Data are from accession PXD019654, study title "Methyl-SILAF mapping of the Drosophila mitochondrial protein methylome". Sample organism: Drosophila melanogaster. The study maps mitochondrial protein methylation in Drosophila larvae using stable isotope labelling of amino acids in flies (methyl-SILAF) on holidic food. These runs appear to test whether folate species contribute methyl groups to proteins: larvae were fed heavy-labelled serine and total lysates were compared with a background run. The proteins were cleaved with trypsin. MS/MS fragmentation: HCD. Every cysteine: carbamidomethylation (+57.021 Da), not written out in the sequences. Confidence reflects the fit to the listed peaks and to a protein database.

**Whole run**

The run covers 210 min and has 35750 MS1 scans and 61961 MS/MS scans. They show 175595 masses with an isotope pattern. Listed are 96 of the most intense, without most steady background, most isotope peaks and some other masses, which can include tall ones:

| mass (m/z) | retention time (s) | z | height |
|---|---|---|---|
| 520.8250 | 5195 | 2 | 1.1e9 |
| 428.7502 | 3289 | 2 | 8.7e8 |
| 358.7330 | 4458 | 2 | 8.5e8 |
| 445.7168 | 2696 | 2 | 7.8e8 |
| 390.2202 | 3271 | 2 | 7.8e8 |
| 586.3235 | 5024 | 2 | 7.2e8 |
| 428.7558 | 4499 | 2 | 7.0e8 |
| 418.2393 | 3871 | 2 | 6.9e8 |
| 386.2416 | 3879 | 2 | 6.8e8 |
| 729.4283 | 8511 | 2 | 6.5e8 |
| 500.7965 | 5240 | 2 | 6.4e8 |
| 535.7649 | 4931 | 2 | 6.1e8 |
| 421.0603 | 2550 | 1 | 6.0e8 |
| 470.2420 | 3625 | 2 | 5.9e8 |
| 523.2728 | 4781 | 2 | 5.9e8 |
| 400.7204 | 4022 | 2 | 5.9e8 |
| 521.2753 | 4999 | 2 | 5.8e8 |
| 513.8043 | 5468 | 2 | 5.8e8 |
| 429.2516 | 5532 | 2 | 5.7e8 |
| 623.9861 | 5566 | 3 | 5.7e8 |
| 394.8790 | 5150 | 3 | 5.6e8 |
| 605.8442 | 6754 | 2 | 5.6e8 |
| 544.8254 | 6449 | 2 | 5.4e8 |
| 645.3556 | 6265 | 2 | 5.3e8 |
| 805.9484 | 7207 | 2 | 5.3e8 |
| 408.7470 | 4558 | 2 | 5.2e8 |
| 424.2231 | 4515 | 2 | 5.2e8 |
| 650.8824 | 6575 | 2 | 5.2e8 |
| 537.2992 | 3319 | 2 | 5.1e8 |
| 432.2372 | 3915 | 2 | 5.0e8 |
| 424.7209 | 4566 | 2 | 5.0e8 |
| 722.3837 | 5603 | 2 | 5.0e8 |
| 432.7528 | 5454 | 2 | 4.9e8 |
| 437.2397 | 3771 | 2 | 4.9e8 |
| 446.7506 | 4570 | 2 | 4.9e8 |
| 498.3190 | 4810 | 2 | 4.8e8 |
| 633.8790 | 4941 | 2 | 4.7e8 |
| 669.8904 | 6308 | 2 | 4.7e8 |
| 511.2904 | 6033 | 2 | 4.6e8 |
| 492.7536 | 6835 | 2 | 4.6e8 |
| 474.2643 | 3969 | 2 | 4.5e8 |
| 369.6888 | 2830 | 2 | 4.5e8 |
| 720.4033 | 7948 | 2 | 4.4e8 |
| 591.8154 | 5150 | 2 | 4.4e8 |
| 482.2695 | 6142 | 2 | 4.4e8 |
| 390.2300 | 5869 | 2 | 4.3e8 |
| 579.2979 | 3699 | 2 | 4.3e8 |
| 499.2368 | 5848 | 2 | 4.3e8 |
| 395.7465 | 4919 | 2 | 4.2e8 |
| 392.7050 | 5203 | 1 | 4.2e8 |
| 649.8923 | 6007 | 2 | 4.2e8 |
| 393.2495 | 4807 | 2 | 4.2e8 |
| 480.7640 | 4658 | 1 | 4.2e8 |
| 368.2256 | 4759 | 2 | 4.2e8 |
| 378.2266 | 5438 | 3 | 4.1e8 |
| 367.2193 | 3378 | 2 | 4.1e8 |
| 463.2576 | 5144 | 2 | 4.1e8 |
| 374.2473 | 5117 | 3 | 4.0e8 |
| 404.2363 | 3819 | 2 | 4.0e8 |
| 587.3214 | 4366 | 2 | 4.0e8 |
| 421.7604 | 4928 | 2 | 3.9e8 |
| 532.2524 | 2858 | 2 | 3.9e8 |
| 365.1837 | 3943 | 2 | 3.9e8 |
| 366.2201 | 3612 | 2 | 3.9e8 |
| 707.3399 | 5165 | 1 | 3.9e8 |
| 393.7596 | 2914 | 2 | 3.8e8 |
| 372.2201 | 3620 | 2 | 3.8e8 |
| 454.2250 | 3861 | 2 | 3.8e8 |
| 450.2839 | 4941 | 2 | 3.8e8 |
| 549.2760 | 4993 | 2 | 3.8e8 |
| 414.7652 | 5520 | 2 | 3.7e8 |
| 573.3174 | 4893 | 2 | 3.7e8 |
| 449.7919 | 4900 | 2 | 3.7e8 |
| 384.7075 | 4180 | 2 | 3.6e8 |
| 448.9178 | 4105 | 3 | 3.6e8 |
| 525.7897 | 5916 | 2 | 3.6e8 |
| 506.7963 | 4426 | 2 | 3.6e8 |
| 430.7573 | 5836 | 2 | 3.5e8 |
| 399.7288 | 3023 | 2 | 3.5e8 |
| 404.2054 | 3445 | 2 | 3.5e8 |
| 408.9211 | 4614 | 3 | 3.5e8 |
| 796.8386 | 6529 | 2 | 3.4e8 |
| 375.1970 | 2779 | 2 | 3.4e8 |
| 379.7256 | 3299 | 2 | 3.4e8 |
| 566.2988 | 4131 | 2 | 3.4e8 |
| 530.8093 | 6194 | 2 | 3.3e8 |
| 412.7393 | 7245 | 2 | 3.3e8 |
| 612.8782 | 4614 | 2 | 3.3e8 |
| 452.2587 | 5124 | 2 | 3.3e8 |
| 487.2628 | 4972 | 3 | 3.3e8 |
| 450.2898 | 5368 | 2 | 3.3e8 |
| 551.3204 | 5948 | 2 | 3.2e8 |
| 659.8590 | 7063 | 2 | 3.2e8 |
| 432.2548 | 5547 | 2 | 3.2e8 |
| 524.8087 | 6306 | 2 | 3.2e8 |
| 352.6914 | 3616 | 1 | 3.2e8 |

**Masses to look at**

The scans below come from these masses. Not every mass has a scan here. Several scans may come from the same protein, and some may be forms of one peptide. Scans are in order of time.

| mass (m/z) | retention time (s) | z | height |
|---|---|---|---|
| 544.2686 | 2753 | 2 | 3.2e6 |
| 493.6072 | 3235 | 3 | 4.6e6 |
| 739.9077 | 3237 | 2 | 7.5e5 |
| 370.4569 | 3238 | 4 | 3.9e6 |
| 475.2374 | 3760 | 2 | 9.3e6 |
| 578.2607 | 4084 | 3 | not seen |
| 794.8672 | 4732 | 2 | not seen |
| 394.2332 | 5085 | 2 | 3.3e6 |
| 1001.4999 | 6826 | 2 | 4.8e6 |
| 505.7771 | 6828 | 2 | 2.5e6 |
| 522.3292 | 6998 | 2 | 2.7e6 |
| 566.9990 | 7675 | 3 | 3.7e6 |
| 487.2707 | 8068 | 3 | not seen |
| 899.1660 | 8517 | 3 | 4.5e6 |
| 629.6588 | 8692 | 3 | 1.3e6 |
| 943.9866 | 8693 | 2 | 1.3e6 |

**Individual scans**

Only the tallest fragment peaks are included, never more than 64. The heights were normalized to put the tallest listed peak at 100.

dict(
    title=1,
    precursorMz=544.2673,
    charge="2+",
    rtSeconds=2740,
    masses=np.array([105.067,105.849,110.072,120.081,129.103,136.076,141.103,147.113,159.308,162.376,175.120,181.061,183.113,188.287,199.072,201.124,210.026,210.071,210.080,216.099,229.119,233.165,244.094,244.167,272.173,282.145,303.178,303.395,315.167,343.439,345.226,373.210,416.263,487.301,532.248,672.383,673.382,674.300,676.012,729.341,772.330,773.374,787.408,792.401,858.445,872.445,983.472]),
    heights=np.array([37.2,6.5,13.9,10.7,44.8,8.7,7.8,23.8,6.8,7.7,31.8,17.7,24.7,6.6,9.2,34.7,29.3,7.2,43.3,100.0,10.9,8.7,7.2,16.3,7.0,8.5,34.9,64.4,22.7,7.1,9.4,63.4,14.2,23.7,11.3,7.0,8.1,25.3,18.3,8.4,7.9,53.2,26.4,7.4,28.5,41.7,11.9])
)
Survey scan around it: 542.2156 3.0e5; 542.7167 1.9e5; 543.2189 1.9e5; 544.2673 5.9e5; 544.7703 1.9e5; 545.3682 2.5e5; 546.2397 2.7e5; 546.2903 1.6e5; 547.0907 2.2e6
Peptide call: SQVVEGDPEK, 0.99
Labelled peaks:
* 129.103 = y1-H2O
* 147.113 = y1
* 199.072 = b2-NH3
* 216.099 = b2
* 315.167 = b3
* 373.210 = y3
* 674.300 = y6
* 773.374 = y7
* 872.445 = y8
* 983.472 = y9-NH3

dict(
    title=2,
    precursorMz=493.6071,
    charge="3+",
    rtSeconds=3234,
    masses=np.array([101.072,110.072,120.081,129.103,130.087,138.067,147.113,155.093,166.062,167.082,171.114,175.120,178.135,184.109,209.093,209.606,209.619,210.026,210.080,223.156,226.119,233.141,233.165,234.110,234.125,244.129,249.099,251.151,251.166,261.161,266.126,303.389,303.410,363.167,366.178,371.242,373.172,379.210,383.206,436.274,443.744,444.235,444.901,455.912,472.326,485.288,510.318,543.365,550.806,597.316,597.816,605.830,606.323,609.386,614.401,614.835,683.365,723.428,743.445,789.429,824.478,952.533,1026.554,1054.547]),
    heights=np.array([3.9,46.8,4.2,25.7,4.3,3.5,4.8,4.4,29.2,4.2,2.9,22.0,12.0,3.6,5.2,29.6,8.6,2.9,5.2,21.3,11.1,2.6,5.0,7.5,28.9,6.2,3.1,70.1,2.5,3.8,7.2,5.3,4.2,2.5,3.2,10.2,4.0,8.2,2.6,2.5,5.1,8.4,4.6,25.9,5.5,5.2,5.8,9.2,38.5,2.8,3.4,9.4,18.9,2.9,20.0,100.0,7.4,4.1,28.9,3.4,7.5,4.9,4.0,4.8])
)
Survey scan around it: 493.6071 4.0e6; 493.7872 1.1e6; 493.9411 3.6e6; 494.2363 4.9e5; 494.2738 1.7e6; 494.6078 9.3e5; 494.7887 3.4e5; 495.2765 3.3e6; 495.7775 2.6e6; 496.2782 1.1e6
Peptide call: LHQMQTNVRPVR, 0.99
Labelled peaks:
* 101.072 = immonium Q
* 110.072 = immonium H
* 175.120 = y1
* 223.156 = a2
* 233.141 = b2-H2O
* 251.151 = b2
* 266.126 = int(HQ)
* 371.242 = y3
* 379.210 = b3
* 455.912 = y11^3+
* 485.288 = y8^2+
* 510.318 = y4-NH3
* 550.806 = y9^2+
* 605.830 = y10-H2O^2+
* 606.323 = y10-NH3^2+
* 609.386 = y5-NH3
* 614.835 = y10^2+
* 683.365 = y11^2+
* 723.428 = y6-NH3
* 824.478 = y7-NH3
* 952.533 = y8-NH3
Likely co-fragmented peptide: DKEAAIIAR, 2+, precursor 493.79. Ions: b2 244.129, b3 373.172, y4 472.326, y5 543.365, y6 614.401, y7 743.445

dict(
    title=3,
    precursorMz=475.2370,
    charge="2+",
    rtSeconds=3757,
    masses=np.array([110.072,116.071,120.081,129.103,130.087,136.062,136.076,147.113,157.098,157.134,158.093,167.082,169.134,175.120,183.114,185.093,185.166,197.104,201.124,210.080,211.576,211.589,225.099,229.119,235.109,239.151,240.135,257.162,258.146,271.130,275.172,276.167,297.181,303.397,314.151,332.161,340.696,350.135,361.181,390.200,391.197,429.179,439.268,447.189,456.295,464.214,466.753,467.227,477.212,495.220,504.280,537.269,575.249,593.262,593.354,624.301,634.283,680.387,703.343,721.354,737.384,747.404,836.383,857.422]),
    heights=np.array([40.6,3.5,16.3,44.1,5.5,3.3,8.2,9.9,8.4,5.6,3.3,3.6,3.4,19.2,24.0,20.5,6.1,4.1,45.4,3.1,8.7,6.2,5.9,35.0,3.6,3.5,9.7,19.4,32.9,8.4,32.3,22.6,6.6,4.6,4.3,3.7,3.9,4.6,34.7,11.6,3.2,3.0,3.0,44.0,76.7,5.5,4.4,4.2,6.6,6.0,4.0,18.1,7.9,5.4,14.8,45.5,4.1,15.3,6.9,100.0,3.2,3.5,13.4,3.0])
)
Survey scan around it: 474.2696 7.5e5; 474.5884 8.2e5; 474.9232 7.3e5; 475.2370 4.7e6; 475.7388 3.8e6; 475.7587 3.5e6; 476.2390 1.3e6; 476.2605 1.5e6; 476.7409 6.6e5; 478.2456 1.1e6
Peptide call: IDPSFDQK, 0.99
Labelled peaks:
* 120.081 = immonium F
* 129.103 = y1-H2O
* 130.087 = y1-NH3
* 147.113 = y1
* 157.098 = int(PS-CO)
* 167.082 = int(PS-H2O)
* 185.093 = int(PS)
* 201.124 = a2
* 229.119 = b2
* 235.109 = int(SF)
* 257.162 = y2-H2O
* 258.146 = y2-NH3
* 275.172 = y2
* 314.151 = int(PSF-H2O)
* 332.161 = int(PSF)
* 350.135 = int(SFD)
* 361.181 = y6^2+
* 390.200 = y3
* 447.189 = int(DPSF)
* 537.269 = y4
* 575.249 = int(PSFDQ)
* 624.301 = y5
* 703.343 = y6-H2O
* 721.354 = y6
* 836.383 = y7

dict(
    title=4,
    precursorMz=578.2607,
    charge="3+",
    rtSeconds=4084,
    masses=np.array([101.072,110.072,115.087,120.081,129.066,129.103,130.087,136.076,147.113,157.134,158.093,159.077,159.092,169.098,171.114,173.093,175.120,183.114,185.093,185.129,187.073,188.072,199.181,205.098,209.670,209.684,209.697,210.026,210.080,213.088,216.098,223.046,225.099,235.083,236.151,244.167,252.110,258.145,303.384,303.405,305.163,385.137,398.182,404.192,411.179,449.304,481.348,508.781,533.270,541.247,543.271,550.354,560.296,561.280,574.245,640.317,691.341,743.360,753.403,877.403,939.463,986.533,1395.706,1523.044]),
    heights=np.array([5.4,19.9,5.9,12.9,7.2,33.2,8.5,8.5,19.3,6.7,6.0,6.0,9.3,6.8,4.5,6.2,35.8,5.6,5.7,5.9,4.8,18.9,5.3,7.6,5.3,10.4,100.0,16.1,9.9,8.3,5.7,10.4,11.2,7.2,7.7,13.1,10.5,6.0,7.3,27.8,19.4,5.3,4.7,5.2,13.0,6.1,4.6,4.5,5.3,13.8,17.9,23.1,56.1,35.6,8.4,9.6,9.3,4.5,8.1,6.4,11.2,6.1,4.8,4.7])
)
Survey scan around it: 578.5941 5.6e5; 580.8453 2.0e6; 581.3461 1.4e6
Peptide call: SHWYPSPDAGTSGNQK as its M+1 isotope, 0.85
Labelled peaks:
* 101.072 = immonium Q
* 110.072 = immonium H
* 129.103 = y1-H2O
* 130.087 = y1-NH3
* 136.076 = immonium Y
* 147.113 = y1
* 159.092 = immonium W
* 225.099 = b2
* 258.145 = y2-NH3
* 411.179 = b3
* 533.270 = y5
* 574.245 = b4
* 691.341 = y7
* 877.403 = y9

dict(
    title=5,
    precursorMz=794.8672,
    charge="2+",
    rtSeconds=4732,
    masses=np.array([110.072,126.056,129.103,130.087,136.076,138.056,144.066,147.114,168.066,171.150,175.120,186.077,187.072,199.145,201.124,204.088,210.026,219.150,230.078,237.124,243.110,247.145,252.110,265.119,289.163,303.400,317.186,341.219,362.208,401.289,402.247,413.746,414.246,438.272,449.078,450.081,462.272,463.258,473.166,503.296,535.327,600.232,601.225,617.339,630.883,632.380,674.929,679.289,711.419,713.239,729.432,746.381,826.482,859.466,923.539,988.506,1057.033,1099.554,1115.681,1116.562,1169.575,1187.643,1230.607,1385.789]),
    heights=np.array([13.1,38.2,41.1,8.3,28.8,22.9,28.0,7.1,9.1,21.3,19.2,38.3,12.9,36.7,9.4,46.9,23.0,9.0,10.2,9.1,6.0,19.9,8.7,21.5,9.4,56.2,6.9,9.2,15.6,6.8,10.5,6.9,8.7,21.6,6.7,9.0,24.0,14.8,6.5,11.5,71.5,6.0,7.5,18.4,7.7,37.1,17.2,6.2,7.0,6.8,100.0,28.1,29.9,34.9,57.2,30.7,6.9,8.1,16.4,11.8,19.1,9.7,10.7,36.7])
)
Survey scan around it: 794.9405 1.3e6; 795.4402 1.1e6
Peptide call: DGGENQELENTLNR, 0.99
Labelled peaks:
* 175.120 = y1
* 230.078 = b3
* 289.163 = y2
* 402.247 = y3
* 473.166 = b5
* 503.296 = y4
* 601.225 = b6
* 617.339 = y5
* 713.239 = b7-NH3
* 746.381 = y6
* 859.466 = y7
* 988.506 = y8
* 1116.562 = y9
* 1230.607 = y10

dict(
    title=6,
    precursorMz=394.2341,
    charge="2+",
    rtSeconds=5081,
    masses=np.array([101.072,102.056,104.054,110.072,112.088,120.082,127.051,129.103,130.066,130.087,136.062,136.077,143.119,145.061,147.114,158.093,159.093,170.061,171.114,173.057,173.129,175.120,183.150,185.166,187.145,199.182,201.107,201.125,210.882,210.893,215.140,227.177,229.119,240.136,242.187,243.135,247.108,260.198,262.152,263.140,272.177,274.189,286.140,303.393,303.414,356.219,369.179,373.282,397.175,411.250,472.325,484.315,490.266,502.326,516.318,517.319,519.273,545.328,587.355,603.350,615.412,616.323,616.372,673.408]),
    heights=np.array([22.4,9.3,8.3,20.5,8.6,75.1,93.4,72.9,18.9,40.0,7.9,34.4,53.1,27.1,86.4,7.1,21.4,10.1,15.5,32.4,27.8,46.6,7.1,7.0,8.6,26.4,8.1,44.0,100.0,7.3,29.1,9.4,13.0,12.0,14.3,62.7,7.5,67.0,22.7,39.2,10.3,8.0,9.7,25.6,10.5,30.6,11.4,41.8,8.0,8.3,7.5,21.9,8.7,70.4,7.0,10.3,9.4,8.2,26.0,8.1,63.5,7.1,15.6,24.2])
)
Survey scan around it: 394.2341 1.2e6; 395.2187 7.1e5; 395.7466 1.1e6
Peptide call: GDLEILK, 0.99
Labelled peaks:
* 102.056 = immonium E
* 129.103 = y1-H2O
* 130.087 = y1-NH3
* 145.061 = a2
* 147.114 = y1
* 173.057 = b2
* 242.187 = y2-H2O
* 260.198 = y2
* 286.140 = b3
* 356.219 = int(LEI)
* 373.282 = y3
* 397.175 = b4-H2O
* 484.315 = y4-H2O
* 502.326 = y4
* 615.412 = y5

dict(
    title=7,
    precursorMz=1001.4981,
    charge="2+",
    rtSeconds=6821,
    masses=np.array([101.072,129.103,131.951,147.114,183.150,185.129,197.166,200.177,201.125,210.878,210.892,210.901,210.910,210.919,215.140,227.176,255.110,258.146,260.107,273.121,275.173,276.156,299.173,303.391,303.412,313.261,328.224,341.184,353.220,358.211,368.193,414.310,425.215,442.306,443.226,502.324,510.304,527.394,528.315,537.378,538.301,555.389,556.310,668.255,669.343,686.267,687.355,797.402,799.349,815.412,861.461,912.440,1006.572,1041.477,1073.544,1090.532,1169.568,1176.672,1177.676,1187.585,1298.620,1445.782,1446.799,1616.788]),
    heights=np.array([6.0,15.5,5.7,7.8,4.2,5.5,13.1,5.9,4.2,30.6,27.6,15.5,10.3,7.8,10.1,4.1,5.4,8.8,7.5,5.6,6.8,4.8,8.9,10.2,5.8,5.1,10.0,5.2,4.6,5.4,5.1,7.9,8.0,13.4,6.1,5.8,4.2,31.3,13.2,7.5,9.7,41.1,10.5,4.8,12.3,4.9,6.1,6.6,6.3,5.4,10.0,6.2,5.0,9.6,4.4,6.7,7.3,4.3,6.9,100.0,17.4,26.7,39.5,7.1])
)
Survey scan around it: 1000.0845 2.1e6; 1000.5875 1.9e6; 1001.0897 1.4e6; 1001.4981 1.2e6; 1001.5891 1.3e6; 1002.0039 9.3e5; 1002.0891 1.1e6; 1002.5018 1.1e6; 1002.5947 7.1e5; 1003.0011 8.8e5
Peptide call: AGGSLGLMQPGGDTEELLEK, 0.99
Labelled peaks:
* 101.072 = a2
* 129.103 = y1-H2O
* 147.114 = y1
* 255.110 = b4-H2O
* 258.146 = y2-H2O
* 273.121 = b4
* 276.156 = y2
* 368.193 = b5-H2O
* 425.215 = b6-H2O
* 443.226 = b6
* 502.324 = y4
* 528.315 = a7
* 538.301 = b7-H2O
* 556.310 = b7
* 669.343 = b8-H2O
* 687.355 = b8
* 797.402 = b9-H2O
* 815.412 = b9
* 861.461 = y7
* 1090.532 = y10
* 1169.568 = y11-H2O
* 1187.585 = y11
* 1298.620 = y12-NH3
* 1616.788 = y15

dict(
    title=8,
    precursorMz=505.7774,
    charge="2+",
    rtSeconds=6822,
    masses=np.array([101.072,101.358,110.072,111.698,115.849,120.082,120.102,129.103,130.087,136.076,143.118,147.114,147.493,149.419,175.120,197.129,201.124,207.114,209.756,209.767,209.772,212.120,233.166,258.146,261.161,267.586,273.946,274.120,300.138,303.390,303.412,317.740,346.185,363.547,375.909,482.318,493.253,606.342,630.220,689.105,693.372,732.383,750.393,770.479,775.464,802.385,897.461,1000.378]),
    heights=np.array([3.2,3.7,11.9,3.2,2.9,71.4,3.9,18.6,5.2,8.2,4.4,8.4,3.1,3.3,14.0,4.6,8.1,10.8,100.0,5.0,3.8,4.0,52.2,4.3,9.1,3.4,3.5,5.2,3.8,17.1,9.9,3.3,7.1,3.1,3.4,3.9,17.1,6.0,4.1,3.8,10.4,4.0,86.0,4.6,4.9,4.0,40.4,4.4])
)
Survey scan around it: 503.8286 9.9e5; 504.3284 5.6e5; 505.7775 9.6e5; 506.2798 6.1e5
Peptide call: IFGSLFGNR, 0.99
Labelled peaks:
* 120.082 = immonium F
* 175.120 = y1
* 201.124 = int(SL)
* 233.166 = a2
* 258.146 = int(GSL)
* 261.161 = b2
* 346.185 = y3
* 493.253 = y4
* 606.342 = y5
* 693.372 = y6
* 732.383 = y7-H2O
* 750.393 = y7
* 897.461 = y8

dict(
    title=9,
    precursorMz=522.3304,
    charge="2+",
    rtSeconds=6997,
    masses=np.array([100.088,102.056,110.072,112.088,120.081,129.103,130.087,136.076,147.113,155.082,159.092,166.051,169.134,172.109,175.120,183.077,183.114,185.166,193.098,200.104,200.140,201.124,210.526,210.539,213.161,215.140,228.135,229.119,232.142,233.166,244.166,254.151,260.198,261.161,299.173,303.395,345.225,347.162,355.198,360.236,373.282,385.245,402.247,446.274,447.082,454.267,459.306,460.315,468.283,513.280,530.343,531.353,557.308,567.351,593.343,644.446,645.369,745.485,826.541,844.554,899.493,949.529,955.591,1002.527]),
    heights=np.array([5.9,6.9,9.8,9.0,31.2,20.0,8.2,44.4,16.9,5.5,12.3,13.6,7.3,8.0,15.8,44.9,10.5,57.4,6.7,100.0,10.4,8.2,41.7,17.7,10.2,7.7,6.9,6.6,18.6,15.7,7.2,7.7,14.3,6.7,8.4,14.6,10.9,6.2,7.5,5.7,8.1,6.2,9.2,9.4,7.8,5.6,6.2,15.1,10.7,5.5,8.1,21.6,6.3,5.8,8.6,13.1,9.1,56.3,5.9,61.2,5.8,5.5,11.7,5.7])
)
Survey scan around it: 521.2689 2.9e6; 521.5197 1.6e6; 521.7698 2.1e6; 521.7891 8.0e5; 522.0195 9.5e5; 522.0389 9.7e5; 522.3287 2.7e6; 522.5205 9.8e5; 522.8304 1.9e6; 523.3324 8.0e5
Peptide call: AQVTLASILK, 0.99
Labelled peaks:
* 129.103 = y1-H2O
* 130.087 = y1-NH3
* 147.113 = y1
* 172.109 = a2
* 183.077 = b2-NH3
* 183.114 = int(VT-H2O)
* 200.104 = b2
* 200.140 = int(QV-CO)
* 201.124 = int(VT)
* 215.140 = int(TL)
* 228.135 = int(QV)
* 260.198 = y2
* 299.173 = b3
* 373.282 = y3
* 385.245 = int(VTLA)
* 460.315 = y4
* 531.353 = y5
* 745.485 = y7
* 826.541 = y8-H2O
* 844.554 = y8
* 955.591 = y9-NH3

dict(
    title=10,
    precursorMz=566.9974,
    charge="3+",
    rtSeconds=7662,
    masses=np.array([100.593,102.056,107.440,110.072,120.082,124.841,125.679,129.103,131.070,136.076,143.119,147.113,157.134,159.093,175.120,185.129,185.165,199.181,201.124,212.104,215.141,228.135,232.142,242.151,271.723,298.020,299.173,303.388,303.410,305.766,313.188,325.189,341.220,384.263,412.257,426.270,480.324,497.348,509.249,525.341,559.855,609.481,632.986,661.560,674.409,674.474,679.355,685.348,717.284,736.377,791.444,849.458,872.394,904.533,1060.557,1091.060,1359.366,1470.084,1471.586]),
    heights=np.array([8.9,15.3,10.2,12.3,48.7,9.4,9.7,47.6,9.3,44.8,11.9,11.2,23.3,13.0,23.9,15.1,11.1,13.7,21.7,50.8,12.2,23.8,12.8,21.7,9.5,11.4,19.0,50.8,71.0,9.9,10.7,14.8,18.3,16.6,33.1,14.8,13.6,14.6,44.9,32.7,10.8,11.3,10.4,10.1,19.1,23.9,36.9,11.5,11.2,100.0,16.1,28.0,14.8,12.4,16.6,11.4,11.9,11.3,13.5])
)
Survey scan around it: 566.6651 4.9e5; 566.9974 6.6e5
Peptide call: IAGAVILPNLGGIYNGR as its M+1 isotope, 0.99
Labelled peaks:
* 136.076 = immonium Y
* 157.134 = a2
* 175.120 = y1
* 185.129 = b2
* 228.135 = int(GAV)
* 232.142 = y2
* 242.151 = b3
* 299.173 = int(AGAV)
* 313.188 = b4
* 325.189 = int(LPN)
* 341.220 = int(GAVI)
* 384.263 = a5
* 412.257 = b5
* 497.348 = a6
* 509.249 = y4
* 525.341 = b6
* 679.355 = y6
* 736.377 = y7
* 849.458 = y8
* 1060.557 = y10

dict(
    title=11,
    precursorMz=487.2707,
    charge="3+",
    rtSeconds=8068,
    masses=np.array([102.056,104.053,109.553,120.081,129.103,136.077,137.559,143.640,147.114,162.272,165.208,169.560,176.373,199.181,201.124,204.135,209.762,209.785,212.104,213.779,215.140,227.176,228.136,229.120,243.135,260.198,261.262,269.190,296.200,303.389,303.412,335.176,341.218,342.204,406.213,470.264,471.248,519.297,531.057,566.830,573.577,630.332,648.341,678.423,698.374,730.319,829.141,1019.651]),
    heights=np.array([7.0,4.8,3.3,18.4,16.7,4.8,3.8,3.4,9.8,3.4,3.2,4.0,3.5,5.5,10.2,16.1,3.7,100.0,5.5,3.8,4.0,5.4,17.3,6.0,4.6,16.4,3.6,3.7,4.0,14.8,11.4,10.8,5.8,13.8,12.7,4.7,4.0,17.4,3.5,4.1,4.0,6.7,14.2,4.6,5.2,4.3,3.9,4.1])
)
Peptide call: ILDIENIELAMGK as its M+1 isotope, 0.99
Labelled peaks:
* 102.056 = immonium E
* 104.053 = immonium M
* 129.103 = y1-H2O
* 147.114 = y1
* 199.181 = a2
* 204.135 = y2
* 227.176 = b2
* 335.176 = y3
* 342.204 = b3
* 406.213 = y4
* 470.264 = int(IENI)
* 471.248 = int(LDIE)
* 519.297 = y5
* 630.332 = y6-H2O
* 648.341 = y6
* 698.374 = b6

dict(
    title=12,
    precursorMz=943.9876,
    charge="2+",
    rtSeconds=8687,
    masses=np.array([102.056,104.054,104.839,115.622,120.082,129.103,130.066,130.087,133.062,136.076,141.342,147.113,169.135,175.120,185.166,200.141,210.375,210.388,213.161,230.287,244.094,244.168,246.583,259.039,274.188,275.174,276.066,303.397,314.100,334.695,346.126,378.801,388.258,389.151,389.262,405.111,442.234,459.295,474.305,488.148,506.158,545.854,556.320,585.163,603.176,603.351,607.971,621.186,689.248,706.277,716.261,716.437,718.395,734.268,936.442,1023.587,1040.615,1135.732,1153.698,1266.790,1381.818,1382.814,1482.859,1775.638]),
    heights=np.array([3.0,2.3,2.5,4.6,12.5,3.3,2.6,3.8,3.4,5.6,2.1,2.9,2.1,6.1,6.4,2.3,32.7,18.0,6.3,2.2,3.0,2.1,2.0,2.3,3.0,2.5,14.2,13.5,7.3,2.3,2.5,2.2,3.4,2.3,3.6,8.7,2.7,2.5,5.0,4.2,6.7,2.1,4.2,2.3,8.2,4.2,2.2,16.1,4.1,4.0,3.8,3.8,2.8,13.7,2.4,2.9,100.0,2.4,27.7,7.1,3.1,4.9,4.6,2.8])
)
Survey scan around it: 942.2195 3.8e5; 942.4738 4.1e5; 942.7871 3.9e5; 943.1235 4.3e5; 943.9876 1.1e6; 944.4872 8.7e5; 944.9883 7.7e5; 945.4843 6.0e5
Peptide call: DCETDIIPNILESIVR, 0.99
Labelled peaks:
* 102.056 = immonium E
* 175.120 = y1
* 185.166 = int(IV-CO)
* 213.161 = int(IV)
* 274.188 = y2
* 276.066 = b2
* 346.126 = int(ETD)
* 405.111 = b3
* 474.305 = y4
* 488.148 = b4-H2O
* 506.158 = b4
* 603.176 = b5-H2O
* 603.351 = y5
* 621.186 = b5
* 706.277 = a6
* 716.261 = b6-H2O
* 716.437 = y6
* 734.268 = b6
* 1023.587 = y9-NH3
* 1040.615 = y9
* 1153.698 = y10
* 1266.790 = y11
* 1381.818 = y12
* 1382.814 = y12 iso1
* 1482.859 = y13

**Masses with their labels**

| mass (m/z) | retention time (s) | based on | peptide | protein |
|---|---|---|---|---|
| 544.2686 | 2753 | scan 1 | SQVVEGDPEK | Mitochondrial import inner membrane translocase subunit TIM44 (Q8IHE3) |
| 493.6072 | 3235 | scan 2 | LHQMQTNVRPVR | Transmembrane protein 192 (B5RJF0) |
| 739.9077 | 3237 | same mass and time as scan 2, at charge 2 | LHQMQTNVRPVR | Transmembrane protein 192 (B5RJF0) |
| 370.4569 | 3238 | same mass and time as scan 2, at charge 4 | LHQMQTNVRPVR | Transmembrane protein 192 (B5RJF0) |
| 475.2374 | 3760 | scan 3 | IDPSFDQK | Mitochondrial import inner membrane translocase subunit TIM44 (Q8IHE3) |
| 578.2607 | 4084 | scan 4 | SHWYPSPDAGTSGNQK as its M+1 isotope | RH08992p (Q8SXX0) |
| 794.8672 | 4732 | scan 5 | DGGENQELENTLNR | RH08992p (Q8SXX0) |
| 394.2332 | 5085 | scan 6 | GDLEILK | Mitochondrial import inner membrane translocase subunit TIM44 (Q8IHE3) |
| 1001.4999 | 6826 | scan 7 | AGGSLGLMQPGGDTEELLEK | Transmembrane protein 192 (B5RJF0) |
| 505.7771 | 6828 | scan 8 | IFGSLFGNR | RH08992p (Q8SXX0) |
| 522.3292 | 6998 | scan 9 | AQVTLASILK | Pglym78 |
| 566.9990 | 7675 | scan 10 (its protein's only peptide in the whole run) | IAGAVILPNLGGIYNGR as its M+1 isotope | Tspo (rests on one peptide) |
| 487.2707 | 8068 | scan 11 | ILDIENIELAMGK as its M+1 isotope | Mitochondrial import inner membrane translocase subunit TIM44 (Q8IHE3) |
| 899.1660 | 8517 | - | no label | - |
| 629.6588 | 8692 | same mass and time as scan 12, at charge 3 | DCETDIIPNILESIVR | Mitochondrial import inner membrane translocase subunit TIM44 (Q8IHE3) |
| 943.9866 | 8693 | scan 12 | DCETDIIPNILESIVR | Mitochondrial import inner membrane translocase subunit TIM44 (Q8IHE3) |

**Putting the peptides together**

- Scans 1, 3, 6, 11 and 12: 5 peptides of Mitochondrial import inner membrane translocase subunit TIM44 (CG11779, Q8IHE3). These scans cover residues 313-320, 325-347, 376-388 and 413-422 of its 459 residues.
- Scans 2 and 7: 2 peptides of Transmembrane protein 192 (B5RJF0). These scans cover residues 228-247 and 266-277 of its 282 residues.
- Scans 4, 5 and 8: 3 peptides of RH08992p (BcDNA:RH08992, Q8SXX0). These scans cover residues 44-52, 58-73 and 147-160 of its 271 residues.